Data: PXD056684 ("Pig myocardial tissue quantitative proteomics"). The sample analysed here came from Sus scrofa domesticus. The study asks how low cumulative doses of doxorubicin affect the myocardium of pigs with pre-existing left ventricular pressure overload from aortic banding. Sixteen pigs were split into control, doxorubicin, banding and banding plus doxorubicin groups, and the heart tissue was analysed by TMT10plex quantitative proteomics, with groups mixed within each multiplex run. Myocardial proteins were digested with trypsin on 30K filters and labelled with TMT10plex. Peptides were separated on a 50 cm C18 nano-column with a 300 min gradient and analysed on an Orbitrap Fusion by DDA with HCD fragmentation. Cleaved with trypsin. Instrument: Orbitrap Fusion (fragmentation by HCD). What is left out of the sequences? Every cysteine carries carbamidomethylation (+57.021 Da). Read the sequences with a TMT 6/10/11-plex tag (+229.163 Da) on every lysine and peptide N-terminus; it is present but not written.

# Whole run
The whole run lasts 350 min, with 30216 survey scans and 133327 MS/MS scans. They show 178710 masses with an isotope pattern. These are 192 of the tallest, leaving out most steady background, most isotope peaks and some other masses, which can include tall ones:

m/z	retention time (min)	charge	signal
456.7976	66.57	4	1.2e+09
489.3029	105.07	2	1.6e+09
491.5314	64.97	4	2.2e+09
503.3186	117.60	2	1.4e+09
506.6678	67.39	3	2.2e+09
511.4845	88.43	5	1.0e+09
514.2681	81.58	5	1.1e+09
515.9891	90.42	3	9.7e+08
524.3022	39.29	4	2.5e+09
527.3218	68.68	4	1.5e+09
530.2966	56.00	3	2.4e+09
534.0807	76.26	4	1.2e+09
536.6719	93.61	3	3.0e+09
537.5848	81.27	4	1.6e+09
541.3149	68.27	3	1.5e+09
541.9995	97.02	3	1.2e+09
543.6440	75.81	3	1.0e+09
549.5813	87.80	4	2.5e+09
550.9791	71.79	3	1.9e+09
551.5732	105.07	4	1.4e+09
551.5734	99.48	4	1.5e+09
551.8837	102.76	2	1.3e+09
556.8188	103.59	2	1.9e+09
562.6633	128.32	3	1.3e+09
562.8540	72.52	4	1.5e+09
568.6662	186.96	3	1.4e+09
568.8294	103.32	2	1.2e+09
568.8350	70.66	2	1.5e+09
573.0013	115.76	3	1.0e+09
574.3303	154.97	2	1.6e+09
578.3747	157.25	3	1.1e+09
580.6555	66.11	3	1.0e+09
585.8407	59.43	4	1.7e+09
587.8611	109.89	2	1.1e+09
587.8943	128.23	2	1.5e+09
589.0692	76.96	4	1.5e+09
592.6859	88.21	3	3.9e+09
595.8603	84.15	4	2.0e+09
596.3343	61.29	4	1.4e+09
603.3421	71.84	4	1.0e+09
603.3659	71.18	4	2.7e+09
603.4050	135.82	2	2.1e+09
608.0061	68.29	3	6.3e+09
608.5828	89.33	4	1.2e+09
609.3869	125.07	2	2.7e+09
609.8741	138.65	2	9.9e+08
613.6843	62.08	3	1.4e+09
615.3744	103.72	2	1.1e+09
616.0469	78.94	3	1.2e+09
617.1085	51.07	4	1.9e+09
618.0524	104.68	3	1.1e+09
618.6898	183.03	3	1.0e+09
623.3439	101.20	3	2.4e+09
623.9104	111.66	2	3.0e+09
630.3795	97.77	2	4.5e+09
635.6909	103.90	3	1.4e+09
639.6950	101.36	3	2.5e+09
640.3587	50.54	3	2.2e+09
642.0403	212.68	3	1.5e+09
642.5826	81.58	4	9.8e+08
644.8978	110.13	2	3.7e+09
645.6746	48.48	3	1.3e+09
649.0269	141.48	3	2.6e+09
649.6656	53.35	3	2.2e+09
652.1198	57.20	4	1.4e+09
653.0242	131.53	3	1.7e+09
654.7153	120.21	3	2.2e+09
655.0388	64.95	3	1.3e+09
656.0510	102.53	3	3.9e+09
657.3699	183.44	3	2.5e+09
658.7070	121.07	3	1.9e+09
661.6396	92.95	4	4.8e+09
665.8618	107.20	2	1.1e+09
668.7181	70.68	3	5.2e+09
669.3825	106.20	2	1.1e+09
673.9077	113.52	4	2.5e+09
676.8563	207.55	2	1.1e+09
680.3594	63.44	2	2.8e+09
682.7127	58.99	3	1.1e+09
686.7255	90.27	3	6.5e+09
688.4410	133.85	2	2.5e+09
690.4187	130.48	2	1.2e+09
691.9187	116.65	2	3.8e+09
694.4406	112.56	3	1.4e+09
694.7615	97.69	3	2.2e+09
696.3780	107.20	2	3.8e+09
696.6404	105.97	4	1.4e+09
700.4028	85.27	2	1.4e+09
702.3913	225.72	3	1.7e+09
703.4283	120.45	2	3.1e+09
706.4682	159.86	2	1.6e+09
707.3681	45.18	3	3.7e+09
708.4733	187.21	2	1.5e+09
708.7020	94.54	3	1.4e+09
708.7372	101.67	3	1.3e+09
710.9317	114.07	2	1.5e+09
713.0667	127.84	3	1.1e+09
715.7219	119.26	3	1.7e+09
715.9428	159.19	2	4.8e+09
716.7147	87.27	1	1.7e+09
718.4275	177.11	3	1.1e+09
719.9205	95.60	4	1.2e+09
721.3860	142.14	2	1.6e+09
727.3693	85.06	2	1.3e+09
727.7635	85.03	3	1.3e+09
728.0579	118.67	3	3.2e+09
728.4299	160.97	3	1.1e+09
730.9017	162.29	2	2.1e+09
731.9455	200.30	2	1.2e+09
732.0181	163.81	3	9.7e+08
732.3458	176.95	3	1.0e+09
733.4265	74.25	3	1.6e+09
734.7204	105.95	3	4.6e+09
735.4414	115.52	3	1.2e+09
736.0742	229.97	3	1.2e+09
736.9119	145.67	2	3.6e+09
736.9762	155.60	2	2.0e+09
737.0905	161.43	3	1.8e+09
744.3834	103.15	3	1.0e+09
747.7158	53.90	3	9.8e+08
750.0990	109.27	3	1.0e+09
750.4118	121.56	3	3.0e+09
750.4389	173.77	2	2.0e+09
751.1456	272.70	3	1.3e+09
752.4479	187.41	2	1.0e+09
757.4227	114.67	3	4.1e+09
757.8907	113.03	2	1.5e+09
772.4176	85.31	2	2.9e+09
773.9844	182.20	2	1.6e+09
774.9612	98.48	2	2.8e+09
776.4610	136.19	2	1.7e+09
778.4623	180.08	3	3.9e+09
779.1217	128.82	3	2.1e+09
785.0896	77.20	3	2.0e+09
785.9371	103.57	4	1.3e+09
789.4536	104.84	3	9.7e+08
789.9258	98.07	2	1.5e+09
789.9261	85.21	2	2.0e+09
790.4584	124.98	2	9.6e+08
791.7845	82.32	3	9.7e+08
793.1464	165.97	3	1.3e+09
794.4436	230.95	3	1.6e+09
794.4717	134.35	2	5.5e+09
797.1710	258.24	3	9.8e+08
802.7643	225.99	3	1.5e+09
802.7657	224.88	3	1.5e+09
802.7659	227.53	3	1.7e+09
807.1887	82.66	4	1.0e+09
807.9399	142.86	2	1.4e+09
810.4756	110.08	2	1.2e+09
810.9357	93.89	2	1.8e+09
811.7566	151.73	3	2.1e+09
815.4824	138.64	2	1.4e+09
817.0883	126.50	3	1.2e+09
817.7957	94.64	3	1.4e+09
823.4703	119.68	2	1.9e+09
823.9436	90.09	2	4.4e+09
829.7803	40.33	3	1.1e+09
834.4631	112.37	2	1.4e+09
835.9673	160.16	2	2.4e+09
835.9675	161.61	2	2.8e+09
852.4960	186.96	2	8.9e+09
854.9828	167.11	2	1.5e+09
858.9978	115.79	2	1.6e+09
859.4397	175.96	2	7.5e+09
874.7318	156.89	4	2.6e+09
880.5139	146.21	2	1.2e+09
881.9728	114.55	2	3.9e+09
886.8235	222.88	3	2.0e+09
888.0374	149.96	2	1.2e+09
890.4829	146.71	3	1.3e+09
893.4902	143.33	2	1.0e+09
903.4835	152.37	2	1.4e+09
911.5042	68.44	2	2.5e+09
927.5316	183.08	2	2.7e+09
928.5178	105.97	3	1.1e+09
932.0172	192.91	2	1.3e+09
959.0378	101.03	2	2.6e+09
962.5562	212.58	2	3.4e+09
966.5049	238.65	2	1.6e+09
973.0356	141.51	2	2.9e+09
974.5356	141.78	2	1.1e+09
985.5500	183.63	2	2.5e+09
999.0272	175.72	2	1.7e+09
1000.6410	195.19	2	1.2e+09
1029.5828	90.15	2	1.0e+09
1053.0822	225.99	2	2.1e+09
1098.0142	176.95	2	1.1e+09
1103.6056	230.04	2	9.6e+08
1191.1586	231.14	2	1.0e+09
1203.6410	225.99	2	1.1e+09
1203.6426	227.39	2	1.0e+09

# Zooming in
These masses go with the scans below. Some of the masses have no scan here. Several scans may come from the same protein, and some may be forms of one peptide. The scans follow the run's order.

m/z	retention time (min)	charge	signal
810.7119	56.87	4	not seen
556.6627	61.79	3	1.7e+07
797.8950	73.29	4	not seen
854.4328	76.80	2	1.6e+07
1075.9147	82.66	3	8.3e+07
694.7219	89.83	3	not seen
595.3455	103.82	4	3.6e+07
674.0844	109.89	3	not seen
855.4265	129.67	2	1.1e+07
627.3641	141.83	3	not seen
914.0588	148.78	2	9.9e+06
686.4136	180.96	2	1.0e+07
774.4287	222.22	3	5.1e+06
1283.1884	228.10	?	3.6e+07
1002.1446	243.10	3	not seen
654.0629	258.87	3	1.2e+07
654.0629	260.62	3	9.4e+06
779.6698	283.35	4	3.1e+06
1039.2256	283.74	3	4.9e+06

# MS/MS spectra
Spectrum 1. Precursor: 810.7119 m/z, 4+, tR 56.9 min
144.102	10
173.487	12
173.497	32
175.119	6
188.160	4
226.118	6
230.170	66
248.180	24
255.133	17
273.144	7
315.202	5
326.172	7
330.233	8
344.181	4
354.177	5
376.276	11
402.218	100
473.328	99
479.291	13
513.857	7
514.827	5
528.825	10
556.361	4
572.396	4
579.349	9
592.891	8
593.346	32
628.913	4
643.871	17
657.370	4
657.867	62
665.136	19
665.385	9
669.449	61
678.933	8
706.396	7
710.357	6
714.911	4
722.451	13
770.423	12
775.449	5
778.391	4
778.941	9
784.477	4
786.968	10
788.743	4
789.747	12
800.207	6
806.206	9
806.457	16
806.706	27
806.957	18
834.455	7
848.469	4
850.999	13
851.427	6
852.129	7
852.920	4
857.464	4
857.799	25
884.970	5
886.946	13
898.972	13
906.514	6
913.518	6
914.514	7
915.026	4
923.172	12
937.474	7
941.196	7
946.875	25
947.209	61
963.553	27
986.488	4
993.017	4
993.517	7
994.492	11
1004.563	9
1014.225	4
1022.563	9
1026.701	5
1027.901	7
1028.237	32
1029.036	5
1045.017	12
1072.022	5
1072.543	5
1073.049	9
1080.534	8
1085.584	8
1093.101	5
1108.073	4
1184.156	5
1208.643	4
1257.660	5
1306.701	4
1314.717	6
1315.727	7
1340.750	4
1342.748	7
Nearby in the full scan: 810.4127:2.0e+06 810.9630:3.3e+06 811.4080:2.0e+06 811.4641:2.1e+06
Annotated peaks: 226.118 internal PQ; 230.170 tag ion; 354.177 internal PQQ; 376.276 y1; 402.218 b2; 473.328 y2; 479.291 b5(2+); 513.857 y5(2+); 528.825 b6(2+); 556.361 internal PTK; 572.396 y3; 592.891 y7(2+); 593.346 b7(2+); 657.867 b8(2+); 669.449 y4; 678.933 y9(2+); 706.396 b9(2+); 722.451 y10(2+); 770.423 b10(2+); 784.477 internal PTKVE; 786.968 y11(2+); 806.206 p-18(4+); 806.457 p-17(4+); 806.706 p-17(4+)+i; 806.957 p-17(4+)+2i; 834.455 b11(2+); 850.999 y12(2+); 857.799 b18(3+); 898.972 b12(2+); 906.514 y13-17(2+); 913.518 internal PTKVEE; 915.026 y13(2+); 923.172 b20(3+); 946.875 y20(3+); 947.209 y20(3+)+i; 963.553 y14(2+); 993.017 b14(2+); 993.517 b14(2+)+i; 1026.701 y5; 1314.717 b8; 1315.727 b8+i
Matches:
- GDPTKVEEPQQESTASAKPVPK [almost certain, 99%]

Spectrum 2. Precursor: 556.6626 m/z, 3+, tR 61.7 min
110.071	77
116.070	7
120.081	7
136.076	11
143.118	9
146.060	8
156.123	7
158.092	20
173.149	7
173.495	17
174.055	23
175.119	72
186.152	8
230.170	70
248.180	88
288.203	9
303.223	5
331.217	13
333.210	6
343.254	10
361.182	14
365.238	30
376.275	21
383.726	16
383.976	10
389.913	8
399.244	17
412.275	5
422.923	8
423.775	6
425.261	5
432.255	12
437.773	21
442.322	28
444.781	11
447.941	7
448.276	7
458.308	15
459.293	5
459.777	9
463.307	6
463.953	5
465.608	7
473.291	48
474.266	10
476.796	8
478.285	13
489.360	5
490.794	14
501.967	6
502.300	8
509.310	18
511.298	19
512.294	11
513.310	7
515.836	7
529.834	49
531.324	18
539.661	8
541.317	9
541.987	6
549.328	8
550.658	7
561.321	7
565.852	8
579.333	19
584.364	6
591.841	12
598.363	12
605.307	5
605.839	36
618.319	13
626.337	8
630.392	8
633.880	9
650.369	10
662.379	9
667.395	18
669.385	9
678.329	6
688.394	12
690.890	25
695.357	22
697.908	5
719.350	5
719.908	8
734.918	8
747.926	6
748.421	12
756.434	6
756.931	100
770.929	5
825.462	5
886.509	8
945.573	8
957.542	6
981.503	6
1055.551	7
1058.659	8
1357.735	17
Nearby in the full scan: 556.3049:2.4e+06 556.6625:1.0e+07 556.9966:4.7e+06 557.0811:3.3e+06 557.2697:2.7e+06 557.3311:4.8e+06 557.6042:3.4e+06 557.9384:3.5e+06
Annotated peaks: 136.076 immonium Y; 158.092 y1-17; 175.119 y1; 230.170 tag ion; 288.203 y2; 303.223 a1; 331.217 b1; 458.308 y4; 490.794 b4(2+); 541.317 b5(2+); 550.658 p-18(3+); 605.839 b6(2+); 662.379 b7(2+); 669.385 y9(2+); 688.394 y6; 690.890 b8(2+)
Matches:
- TKYETELGLR [almost certain, 99%]

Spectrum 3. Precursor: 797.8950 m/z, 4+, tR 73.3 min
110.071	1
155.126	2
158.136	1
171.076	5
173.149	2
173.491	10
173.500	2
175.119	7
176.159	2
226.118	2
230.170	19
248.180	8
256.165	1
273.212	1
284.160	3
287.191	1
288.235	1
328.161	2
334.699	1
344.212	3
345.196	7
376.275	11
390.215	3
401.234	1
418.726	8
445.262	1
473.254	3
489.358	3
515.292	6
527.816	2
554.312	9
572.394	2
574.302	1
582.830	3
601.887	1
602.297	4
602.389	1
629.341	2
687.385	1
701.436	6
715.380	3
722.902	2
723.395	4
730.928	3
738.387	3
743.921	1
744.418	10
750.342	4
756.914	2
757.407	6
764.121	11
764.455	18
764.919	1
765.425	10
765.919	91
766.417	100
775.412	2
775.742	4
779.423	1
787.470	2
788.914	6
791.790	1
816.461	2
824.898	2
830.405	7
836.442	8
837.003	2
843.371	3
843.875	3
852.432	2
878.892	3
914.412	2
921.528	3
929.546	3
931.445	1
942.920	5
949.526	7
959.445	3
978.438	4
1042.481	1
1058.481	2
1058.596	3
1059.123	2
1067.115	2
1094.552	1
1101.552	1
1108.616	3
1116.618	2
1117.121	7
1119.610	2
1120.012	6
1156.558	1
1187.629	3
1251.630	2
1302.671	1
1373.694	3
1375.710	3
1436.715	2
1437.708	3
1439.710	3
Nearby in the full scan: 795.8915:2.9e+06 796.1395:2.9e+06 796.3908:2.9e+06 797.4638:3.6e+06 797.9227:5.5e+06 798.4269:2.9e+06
Annotated peaks: nothing assigned
Matches: unidentified

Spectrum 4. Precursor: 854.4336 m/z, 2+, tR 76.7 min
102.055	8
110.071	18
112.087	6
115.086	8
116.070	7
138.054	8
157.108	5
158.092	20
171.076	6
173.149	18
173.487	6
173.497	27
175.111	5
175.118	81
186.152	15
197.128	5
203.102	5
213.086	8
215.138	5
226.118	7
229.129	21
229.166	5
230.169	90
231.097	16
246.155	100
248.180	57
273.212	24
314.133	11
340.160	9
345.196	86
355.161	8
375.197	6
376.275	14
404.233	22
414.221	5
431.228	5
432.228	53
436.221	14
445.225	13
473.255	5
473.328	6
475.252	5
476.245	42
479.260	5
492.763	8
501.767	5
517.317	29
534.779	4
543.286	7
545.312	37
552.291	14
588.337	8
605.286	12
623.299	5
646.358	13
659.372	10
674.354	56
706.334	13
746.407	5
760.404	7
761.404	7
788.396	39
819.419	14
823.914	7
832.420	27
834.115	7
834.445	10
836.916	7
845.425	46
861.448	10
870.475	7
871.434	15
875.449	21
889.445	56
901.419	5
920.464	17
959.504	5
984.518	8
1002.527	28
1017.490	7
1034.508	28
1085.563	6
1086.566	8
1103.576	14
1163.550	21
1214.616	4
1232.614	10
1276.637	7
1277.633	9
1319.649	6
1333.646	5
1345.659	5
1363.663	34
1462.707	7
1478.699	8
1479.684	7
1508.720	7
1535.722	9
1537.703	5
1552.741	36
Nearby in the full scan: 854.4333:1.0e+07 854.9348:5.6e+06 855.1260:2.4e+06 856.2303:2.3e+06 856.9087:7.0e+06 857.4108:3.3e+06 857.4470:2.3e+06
Annotated peaks: 102.055 immonium E; 112.087 immonium R-17; 157.108 y1-18; 158.092 y1-17; 175.118 y1; 197.128 internal TL-18; 203.102 internal TE-28; 213.086 internal TE-18; 215.138 internal TL; 229.129 y2-17; 230.169 tag ion; 231.097 internal TE; 246.155 y2; 345.196 b1; 375.197 y3; 404.233 a2; 414.221 b2-18; 432.228 b2; 445.225 internal TLTE; 476.245 y4; 517.317 a3; 545.312 b3; 605.286 y5; 646.358 a4; 674.354 b4; 706.334 y6; 760.404 a5; 788.396 b5; 819.419 y7; 845.425 p-18(2+); 861.448 a6; 871.434 b6-18; 889.445 b6; 920.464 y8; 984.518 b7-18; 1002.527 b7; 1017.490 y9-17; 1034.508 y9; 1085.563 b8-18; 1086.566 b8-18+i; 1103.576 b8; 1163.550 y10; 1214.616 b9-18; 1232.614 b9; 1276.637 y11; 1277.633 y11+i; 1345.659 y12-18; 1363.663 y12; 1462.707 b11
Matches:
- DSLENTLTETEAR [almost certain, 99%]

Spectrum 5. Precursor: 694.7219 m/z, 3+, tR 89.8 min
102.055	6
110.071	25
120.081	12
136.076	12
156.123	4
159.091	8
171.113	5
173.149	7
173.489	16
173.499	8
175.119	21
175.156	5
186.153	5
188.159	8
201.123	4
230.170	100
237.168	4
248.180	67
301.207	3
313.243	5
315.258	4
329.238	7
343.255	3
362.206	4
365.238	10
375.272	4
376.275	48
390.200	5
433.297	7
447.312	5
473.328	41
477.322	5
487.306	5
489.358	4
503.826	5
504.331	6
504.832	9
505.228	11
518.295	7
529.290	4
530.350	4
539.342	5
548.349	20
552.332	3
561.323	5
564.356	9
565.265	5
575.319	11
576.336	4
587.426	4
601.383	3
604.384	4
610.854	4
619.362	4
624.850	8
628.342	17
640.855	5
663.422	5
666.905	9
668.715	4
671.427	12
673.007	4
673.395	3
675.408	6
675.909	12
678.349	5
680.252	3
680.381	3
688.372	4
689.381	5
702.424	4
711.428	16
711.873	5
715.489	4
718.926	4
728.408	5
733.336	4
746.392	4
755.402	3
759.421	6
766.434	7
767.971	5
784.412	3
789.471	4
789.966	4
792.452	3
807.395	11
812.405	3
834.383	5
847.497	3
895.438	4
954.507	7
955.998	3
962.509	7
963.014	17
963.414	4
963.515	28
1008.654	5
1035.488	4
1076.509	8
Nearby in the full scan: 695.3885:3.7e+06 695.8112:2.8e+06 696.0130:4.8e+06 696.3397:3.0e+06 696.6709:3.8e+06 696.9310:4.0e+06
Annotated peaks: 102.055 immonium E; 159.091 immonium W; 230.170 tag ion; 362.206 a1; 376.275 y1; 390.200 b1; 503.826 y4(2+); 504.331 y4(2+)+i; 505.228 b2; 666.905 y7-17(2+); 675.408 y7(2+); 733.336 b4; 789.471 y9(2+); 789.966 y9(2+)+i; 834.383 b5; 1076.509 b7
Matches:
- CDVETLEWSKK [highly likely, 90%]

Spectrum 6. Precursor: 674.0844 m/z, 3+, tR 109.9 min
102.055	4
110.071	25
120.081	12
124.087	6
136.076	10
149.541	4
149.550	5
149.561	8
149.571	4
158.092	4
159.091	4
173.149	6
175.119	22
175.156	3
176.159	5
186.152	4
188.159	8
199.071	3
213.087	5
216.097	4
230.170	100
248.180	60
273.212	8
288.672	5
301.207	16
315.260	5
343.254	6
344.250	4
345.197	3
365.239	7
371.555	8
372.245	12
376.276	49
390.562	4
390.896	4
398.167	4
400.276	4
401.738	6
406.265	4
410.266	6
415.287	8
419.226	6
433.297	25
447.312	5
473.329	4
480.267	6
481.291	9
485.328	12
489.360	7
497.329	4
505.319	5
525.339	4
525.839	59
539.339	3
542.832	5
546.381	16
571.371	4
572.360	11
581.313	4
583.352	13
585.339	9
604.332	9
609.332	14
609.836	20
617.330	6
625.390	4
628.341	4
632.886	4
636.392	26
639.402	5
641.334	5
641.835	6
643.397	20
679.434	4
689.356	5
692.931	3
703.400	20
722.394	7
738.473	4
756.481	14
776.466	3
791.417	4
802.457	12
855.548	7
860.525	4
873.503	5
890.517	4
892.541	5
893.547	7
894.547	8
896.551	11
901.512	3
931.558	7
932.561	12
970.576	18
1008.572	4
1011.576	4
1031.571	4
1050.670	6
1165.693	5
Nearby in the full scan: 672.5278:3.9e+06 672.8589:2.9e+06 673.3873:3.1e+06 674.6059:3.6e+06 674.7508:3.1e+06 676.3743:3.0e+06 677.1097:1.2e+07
Annotated peaks: 136.076 immonium Y; 230.170 tag ion; 273.212 a1; 301.207 b1; 344.250 a2; 372.245 b2; 376.276 y1; 485.328 b3; 497.329 y4(2+); 525.839 y5(2+); 539.339 y2; 572.360 b4; 583.352 y6(2+); 625.390 b5-18; 632.886 y7(2+); 636.392 y3; 643.397 b5; 692.931 b10(2+); 738.473 b6-18; 756.481 b6; 855.548 b7; 860.525 y12(2+); 970.576 b8; 1050.670 y5; 1165.693 y6
Matches:
- AALSALVN[Deamidated]GKPYK [almost certain, 99%]

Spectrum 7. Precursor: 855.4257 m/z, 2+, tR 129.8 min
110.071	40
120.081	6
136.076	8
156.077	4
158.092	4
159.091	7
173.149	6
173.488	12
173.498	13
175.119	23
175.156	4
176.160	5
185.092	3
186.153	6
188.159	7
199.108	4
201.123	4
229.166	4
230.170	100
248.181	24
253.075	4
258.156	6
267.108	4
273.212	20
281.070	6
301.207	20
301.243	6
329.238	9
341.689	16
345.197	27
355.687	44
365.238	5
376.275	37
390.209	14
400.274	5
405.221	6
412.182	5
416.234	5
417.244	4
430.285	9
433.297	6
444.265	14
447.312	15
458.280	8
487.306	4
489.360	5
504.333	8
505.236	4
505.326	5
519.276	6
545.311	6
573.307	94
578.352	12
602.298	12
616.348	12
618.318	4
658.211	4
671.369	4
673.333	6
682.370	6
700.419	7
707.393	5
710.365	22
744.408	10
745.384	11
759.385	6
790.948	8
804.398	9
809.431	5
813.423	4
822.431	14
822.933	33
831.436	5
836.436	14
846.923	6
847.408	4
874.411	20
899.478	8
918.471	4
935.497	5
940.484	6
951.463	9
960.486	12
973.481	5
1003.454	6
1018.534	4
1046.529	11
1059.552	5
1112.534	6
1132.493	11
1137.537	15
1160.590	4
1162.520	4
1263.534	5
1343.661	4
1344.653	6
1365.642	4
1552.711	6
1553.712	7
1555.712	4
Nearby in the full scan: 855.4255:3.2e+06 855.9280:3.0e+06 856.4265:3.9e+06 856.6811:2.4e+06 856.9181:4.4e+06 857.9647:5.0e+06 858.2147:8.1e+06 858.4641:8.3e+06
Annotated peaks: 159.091 immonium W; 230.170 tag ion; 345.197 b1; 376.275 y1; 430.285 a2; 447.312 y2; 458.280 b2; 545.311 a3; 573.307 b3; 578.352 y3; 707.393 y4; 759.385 b4; 836.436 y5; 874.411 b5; 951.463 y6; 1003.454 b6; 1132.493 b7; 1137.537 y7; 1263.534 b8; 1365.642 y9
Matches:
- DLDWDEEMAK [almost certain, 99%]

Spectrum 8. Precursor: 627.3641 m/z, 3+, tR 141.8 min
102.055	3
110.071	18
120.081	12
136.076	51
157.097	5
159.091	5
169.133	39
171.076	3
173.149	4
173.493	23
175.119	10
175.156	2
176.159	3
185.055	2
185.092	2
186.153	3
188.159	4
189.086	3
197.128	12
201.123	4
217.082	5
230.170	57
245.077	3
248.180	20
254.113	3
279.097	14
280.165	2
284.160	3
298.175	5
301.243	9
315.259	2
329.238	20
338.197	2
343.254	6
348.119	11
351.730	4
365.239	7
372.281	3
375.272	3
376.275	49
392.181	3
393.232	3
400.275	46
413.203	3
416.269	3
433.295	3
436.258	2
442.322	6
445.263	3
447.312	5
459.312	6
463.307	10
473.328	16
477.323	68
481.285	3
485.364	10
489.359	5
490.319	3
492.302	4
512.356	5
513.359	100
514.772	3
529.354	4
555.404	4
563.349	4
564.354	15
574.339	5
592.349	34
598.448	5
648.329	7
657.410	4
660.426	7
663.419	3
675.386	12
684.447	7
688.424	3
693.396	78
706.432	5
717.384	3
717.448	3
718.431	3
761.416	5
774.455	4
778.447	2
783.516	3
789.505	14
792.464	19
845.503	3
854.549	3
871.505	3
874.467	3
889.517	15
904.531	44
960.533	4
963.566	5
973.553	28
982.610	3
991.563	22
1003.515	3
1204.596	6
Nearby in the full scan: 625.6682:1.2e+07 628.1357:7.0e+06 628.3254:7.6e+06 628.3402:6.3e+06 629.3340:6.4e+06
Annotated peaks: 136.076 immonium Y; 157.097 internal SP-28; 169.133 internal PV-28; 185.092 internal SP; 189.086 internal TD-28; 197.128 internal PV; 201.123 internal VT; 217.082 internal TD; 230.170 tag ion; 279.097 internal YD; 280.165 internal PVT-18; 284.160 internal SPV; 298.175 internal PVT; 301.243 a1; 329.238 b1; 338.197 y4-18(2+); 372.281 a2; 376.275 y1; 392.181 internal IYD; 400.275 b2; 413.203 internal PVTD; 436.258 y6-18(2+); 445.263 y6(2+); 459.312 y2-18; 477.323 y2; 485.364 a3; 513.359 b3; 574.339 y3-18; 592.349 y3; 675.386 y4-18; 693.396 y4; 774.455 y5-18; 789.505 b5; 792.464 y5; 871.505 y6-18; 889.517 y6; 904.531 b6; 963.566 a7; 973.553 b7-18; 991.563 b7
Matches:
- VAIIYDSPVTDTK [almost certain, 99%]

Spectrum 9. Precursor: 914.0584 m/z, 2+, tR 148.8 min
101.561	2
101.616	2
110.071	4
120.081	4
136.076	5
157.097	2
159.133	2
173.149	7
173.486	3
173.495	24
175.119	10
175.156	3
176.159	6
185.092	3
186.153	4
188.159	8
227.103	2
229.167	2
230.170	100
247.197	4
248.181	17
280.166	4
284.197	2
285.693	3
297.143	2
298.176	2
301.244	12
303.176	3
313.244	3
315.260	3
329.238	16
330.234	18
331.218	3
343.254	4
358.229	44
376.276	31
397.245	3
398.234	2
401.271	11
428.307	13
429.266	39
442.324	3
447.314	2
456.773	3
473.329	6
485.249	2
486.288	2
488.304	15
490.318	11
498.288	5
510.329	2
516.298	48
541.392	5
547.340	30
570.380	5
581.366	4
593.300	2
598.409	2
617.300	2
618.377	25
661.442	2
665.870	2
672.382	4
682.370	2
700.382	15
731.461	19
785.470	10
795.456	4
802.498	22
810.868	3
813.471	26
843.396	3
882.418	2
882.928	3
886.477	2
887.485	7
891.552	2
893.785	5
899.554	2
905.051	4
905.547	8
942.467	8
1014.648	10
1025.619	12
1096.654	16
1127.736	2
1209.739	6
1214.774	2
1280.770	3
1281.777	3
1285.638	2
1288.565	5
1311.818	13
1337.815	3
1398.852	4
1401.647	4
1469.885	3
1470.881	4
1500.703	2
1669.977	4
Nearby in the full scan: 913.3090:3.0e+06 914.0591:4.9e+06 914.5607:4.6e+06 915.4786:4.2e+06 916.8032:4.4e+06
Annotated peaks: 157.097 internal SP-28; 185.092 internal SP; 230.170 tag ion; 280.166 internal PSI-18; 284.197 internal VIA; 298.176 internal PSI; 330.234 a1; 358.229 b1; 376.276 y1; 397.245 internal PSIV; 401.271 a2; 429.266 b2; 488.304 a3; 490.318 y2; 498.288 b3-18; 510.329 internal PSIVI; 516.298 b3; 547.340 y3; 581.366 internal PSIVIA; 618.377 y4; 682.370 b5-18; 700.382 b5; 731.461 y5; 785.470 y6-17; 795.456 b6-18; 802.498 y6; 813.471 b6; 905.051 p-18(2+); 905.547 p-17(2+); 1014.648 y8; 1025.619 b8; 1096.654 b9; 1127.736 y9; 1209.739 b10; 1214.774 y10; 1280.770 b11; 1281.777 b11+i; 1311.818 y11; 1398.852 y12; 1469.885 y13; 1470.881 y13+i
Matches:
- QASPSIVIALAGNK [almost certain, 99%]

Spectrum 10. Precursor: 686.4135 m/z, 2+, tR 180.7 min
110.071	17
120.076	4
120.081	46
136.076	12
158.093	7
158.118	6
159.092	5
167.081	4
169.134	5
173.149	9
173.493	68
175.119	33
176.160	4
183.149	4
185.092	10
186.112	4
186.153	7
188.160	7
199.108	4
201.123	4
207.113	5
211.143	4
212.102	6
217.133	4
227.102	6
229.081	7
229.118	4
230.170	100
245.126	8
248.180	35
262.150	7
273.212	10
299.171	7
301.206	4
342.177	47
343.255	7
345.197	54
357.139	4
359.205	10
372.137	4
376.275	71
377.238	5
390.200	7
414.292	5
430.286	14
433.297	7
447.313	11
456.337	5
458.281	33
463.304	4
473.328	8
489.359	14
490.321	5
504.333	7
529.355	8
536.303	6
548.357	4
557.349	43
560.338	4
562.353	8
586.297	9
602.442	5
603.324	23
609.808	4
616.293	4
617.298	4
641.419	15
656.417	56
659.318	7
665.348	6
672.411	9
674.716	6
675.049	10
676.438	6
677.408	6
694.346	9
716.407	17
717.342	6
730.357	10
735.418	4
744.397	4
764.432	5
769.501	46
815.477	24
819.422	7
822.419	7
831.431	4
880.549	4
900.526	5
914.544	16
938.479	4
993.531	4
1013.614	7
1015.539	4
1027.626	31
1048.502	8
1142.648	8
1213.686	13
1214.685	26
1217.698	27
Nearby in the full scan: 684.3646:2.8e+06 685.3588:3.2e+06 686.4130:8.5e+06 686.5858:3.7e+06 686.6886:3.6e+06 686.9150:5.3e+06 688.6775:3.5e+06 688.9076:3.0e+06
Annotated peaks: 120.081 immonium F; 158.093 y1-17; 167.081 internal PS-18; 175.119 y1; 183.149 internal LP-28; 185.092 internal PS; 211.143 internal LP; 230.170 tag ion; 245.126 y2-17; 262.150 y2; 342.177 y3-17; 345.197 b1; 359.205 y3; 430.286 a2; 458.281 b2; 529.355 a3; 557.349 b3; 586.297 y5-17; 603.324 y5; 656.417 b4; 677.408 p-18(2+); 716.407 y6; 769.501 b5; 815.477 y7; 914.544 y8; 1013.614 b7; 1027.626 y9
Matches:
- DLVVLPFPSR [almost certain, 99%]

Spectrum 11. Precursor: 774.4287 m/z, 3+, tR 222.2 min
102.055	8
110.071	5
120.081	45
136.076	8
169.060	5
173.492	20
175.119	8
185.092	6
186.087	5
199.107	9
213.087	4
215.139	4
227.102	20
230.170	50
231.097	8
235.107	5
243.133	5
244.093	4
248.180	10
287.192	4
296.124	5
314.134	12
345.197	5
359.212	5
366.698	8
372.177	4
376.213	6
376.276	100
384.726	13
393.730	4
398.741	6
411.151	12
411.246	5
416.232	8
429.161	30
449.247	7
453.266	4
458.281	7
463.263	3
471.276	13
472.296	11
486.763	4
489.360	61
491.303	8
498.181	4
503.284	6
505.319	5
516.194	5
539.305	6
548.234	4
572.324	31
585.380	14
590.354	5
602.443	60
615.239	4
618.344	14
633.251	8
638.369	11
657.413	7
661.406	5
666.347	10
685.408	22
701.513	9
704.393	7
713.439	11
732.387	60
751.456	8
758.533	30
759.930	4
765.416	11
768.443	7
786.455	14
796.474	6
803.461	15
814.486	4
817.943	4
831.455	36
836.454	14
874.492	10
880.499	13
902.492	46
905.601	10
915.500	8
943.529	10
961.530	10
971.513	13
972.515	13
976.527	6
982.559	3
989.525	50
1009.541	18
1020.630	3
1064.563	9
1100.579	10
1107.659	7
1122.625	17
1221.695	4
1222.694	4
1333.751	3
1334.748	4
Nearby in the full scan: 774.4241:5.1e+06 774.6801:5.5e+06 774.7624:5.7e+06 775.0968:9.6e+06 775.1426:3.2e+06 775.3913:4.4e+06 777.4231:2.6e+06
Annotated peaks: 102.055 immonium E; 110.071 immonium H; 175.119 y1; 230.170 tag ion; 345.197 b1; 411.246 y3; 458.281 b2; 539.305 y4; 572.324 b3; 638.369 y5; 657.413 a4; 685.408 b4; 751.456 y6; 768.443 b5-18; 786.455 b5; 880.499 y7; 915.500 b6; 972.515 b7; 1009.541 y8; 1100.579 b8; 1122.625 y9; 1221.695 y10; 1222.694 y10+i
Matches:
- DINITEGQVLEEIVQHVR [almost certain, 99%]
Probably co-isolated: GPSFNVASPESDFGVLLK (3+), giving 376.276 y1; 471.276 b3; 489.360 y2; 602.443 y3; 618.344 b4; 701.513 y4; 732.387 b5; 758.533 y5; 831.455 b6; 902.492 b7; 905.601 y6; 989.525 b8; 1020.630 y7; 1107.659 y8; 1333.751 y10

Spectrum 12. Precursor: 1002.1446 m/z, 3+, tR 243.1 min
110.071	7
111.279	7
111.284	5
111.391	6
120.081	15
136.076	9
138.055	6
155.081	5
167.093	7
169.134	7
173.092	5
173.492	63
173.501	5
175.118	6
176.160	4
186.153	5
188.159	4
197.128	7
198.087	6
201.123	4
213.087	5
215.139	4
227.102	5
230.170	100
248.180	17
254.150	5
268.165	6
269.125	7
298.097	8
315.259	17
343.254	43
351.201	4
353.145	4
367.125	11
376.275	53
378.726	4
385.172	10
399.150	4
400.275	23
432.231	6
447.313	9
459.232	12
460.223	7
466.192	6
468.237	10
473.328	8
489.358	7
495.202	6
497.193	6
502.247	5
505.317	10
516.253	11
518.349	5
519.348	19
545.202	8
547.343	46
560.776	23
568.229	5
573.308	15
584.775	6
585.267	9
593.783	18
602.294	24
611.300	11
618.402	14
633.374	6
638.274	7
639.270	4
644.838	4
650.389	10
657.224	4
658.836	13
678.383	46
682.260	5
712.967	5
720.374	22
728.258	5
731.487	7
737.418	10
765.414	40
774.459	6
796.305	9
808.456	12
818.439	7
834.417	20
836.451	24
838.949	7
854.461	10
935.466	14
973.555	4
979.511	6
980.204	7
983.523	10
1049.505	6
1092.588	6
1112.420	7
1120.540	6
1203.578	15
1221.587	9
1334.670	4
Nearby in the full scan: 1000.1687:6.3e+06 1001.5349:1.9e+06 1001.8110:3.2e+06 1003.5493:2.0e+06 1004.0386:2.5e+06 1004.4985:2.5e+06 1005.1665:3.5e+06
Annotated peaks: nothing assigned
Matches: not identified

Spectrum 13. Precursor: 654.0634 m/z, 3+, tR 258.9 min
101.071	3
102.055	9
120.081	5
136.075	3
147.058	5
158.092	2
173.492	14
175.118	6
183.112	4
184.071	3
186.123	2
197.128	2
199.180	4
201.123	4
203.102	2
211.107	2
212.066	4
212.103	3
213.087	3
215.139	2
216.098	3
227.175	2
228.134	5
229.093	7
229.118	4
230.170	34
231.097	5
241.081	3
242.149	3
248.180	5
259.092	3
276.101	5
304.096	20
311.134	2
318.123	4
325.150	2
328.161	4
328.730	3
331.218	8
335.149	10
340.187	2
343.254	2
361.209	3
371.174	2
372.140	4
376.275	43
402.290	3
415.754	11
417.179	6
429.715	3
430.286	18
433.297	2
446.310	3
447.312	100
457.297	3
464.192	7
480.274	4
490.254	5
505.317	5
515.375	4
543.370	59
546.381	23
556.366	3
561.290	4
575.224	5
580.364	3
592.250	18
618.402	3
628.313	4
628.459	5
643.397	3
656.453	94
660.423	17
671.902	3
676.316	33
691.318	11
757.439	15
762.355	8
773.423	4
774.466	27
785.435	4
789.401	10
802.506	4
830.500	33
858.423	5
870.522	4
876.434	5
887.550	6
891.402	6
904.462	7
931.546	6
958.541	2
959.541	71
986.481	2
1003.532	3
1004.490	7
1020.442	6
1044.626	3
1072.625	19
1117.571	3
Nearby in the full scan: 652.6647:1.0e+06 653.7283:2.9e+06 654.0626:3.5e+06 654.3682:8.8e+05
Annotated peaks: nothing assigned
Matches: no reliable match

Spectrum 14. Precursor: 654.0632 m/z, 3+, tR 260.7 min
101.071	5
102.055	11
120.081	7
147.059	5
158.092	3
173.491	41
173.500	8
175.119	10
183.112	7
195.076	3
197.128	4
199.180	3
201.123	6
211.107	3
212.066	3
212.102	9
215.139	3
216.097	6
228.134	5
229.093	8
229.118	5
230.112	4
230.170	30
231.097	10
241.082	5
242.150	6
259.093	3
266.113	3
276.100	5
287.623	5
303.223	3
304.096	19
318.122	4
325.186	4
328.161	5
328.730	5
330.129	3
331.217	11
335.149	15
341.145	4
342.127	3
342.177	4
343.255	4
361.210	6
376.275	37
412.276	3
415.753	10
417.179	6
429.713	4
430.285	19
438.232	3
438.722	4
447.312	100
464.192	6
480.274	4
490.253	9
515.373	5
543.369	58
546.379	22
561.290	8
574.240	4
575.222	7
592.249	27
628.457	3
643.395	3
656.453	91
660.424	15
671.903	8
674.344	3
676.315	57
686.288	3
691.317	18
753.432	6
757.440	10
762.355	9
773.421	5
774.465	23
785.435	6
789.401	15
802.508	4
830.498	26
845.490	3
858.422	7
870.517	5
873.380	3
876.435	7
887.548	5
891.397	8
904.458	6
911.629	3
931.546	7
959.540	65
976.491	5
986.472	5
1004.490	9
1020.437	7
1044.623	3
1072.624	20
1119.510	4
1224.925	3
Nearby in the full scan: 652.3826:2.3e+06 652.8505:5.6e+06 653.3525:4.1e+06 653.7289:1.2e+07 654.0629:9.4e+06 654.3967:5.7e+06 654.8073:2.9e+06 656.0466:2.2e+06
Annotated peaks: 102.055 immonium E; 120.081 immonium F; 230.170 tag ion; 343.255 b1; 376.275 y1; 412.276 b2-18; 430.285 b2; 515.373 a3; 543.369 b3; 628.457 a4; 656.453 b4; 757.440 y11-17(2+)
Matches:
- LSLIFSHMLAELK [less likely, 25%]
- LSLIFSHMLAEIK [less likely, 25%]
I/L variants: identical fragment masses.

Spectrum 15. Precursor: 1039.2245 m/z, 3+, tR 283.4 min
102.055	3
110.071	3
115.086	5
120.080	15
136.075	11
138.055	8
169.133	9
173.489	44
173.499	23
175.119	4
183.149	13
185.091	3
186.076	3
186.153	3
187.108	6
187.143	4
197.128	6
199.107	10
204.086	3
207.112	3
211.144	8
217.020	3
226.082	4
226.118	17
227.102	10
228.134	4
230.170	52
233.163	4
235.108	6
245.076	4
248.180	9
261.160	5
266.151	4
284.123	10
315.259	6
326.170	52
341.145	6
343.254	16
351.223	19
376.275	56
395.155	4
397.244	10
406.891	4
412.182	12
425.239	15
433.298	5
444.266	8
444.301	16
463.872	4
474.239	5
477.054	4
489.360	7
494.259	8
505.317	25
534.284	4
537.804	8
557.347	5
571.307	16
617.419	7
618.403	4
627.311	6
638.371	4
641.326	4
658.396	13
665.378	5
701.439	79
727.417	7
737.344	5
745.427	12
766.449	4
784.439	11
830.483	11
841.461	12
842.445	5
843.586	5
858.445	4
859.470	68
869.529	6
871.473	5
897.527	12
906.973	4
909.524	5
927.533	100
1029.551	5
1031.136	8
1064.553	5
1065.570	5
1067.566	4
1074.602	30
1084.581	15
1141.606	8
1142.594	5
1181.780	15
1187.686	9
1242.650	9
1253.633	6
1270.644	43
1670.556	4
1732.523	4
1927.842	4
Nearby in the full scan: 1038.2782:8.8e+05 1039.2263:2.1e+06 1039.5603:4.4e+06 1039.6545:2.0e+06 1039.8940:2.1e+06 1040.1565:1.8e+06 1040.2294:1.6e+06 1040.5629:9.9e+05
Annotated peaks: 102.055 immonium E; 120.080 immonium F; 169.133 internal PV-28; 183.149 internal PL-28; 187.108 internal VS; 197.128 internal PV; 199.107 internal EP-28; 207.112 internal SF-28; 211.144 internal PL; 226.118 internal PQ; 227.102 internal EP; 230.170 tag ion; 233.163 internal FL-28; 235.108 internal SF; 261.160 internal FL; 284.123 internal GEP; 326.170 internal PLD; 351.223 y4(2+); 376.275 y1; 412.182 internal PQGE; 425.239 internal PLDV; 444.266 b2; 505.317 y2; 537.804 y7(2+); 557.347 b3; 658.396 b4; 701.439 y4; 727.417 b5-18; 745.427 b5; 830.483 y5; 841.461 b6-18; 842.445 b6-17; 859.470 b6; 909.524 y6-18; 927.533 y6; 1074.602 y7; 1084.581 b8; 1141.606 b9; 1187.686 y8; 1242.650 a10; 1270.644 b10
Matches:
- VDLTSNPQGEPLDVSFLFPEPVEK [almost certain, 99%]

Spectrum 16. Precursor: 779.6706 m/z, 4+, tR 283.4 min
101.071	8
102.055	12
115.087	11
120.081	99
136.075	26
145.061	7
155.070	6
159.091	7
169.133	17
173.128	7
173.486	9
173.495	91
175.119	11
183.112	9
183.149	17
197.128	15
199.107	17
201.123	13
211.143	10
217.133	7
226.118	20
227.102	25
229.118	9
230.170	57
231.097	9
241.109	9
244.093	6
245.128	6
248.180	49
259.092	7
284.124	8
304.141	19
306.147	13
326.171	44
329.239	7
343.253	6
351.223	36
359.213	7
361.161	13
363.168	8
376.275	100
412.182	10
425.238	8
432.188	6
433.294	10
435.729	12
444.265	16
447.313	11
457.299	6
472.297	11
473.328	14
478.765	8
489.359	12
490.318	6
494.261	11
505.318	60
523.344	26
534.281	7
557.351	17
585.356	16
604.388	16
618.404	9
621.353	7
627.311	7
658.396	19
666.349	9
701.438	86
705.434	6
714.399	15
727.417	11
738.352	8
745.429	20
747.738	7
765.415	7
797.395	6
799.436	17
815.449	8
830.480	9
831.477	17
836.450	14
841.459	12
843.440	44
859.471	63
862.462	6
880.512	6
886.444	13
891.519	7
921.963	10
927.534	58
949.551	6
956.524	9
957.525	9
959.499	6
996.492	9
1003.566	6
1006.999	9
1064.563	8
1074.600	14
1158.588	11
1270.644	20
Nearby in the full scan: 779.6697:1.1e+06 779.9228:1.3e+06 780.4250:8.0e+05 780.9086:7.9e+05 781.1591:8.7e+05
The same neutral mass as scan 15, in a different charge state and at about the same time. Shared peaks include scan 15's b10, y1, y2, y4, y4(2+), y5, y6 and y7.
Annotated peaks: 101.071 immonium Q; 102.055 immonium E; 120.081 immonium F; 230.170 tag ion; 284.124 internal GEP; 326.171 internal PLD; 329.239 b1; 351.223 y4(2+); 376.275 y1; 412.182 internal PQGE; 425.238 internal PLDV; 444.265 b2; 505.318 y2; 557.351 b3; 604.388 y3; 658.396 b4; 701.438 y4; 727.417 b5-18; 745.429 b5; 830.480 y5; 831.477 a6; 841.459 b6-18; 859.471 b6; 927.534 y6; 956.524 b7; 957.525 b7+i; 1074.600 y7; 1270.644 b10
Matches:
- VDLTSNPQGEPLDVSFLFPEPVEK [almost certain, 99%]

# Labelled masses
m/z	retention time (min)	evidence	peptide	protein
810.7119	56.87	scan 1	GDPTKVEEPQQESTASAKPVPK	FETUB
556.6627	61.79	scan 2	TKYETELGLR	KRT31 (or a close relative)
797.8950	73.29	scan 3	unknown	-
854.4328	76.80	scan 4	DSLENTLTETEAR	KRT31 (or a close relative)
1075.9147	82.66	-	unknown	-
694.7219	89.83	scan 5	CDVETLEWSKK	Acyl-CoA synthetase short-chain family member 3, mitochondrial (A0A480TKZ3)
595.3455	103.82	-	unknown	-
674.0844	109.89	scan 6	AALSALVN[Deamidated]GKPYK	Acyl-CoA synthetase short-chain family member 3, mitochondrial (A0A480TKZ3)
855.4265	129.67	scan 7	DLDWDEEMAK	Acyl-CoA synthetase short-chain family member 3, mitochondrial (A0A480TKZ3)
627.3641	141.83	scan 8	VAIIYDSPVTDTK	Acyl-CoA synthetase short-chain family member 3, mitochondrial (A0A480TKZ3)
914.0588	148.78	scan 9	QASPSIVIALAGNK	RAB5B
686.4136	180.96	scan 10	DLVVLPFPSR	FETUB
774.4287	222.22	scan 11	DINITEGQVLEEIVQHVR	Acyl-CoA synthetase short-chain family member 3, mitochondrial (A0A480TKZ3)
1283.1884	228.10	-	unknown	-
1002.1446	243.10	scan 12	unknown	-
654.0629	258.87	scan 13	unknown	-
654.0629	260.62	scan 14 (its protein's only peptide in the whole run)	LSLIFSHMLAELK (only a guess)	CBL, if the peptide is right (rests on one peptide)
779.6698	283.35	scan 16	VDLTSNPQGEPLDVSFLFPEPVEK	FETUB
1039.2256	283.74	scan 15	VDLTSNPQGEPLDVSFLFPEPVEK	FETUB

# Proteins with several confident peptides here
- Scans 1, 10, 15 and 16: 3 peptides of Fetuin B (FETUB, F1SFI6). These scans cover residues 273-294 and 323-356 of its 377 residues.
- Scans 2 and 4: 2 peptides of Keratin 31 (KRT31, A0A287ART4). These scans cover residues 159-168 and 310-322 of its 430 residues.
- Scans 5, 6, 7, 8 and 11: 5 peptides of Acyl-CoA synthetase short-chain family member 3, mitochondrial (A0A480TKZ3). These scans cover residues 128-140, 269-278, 427-437, 606-623 and 652-664 of its 686 residues.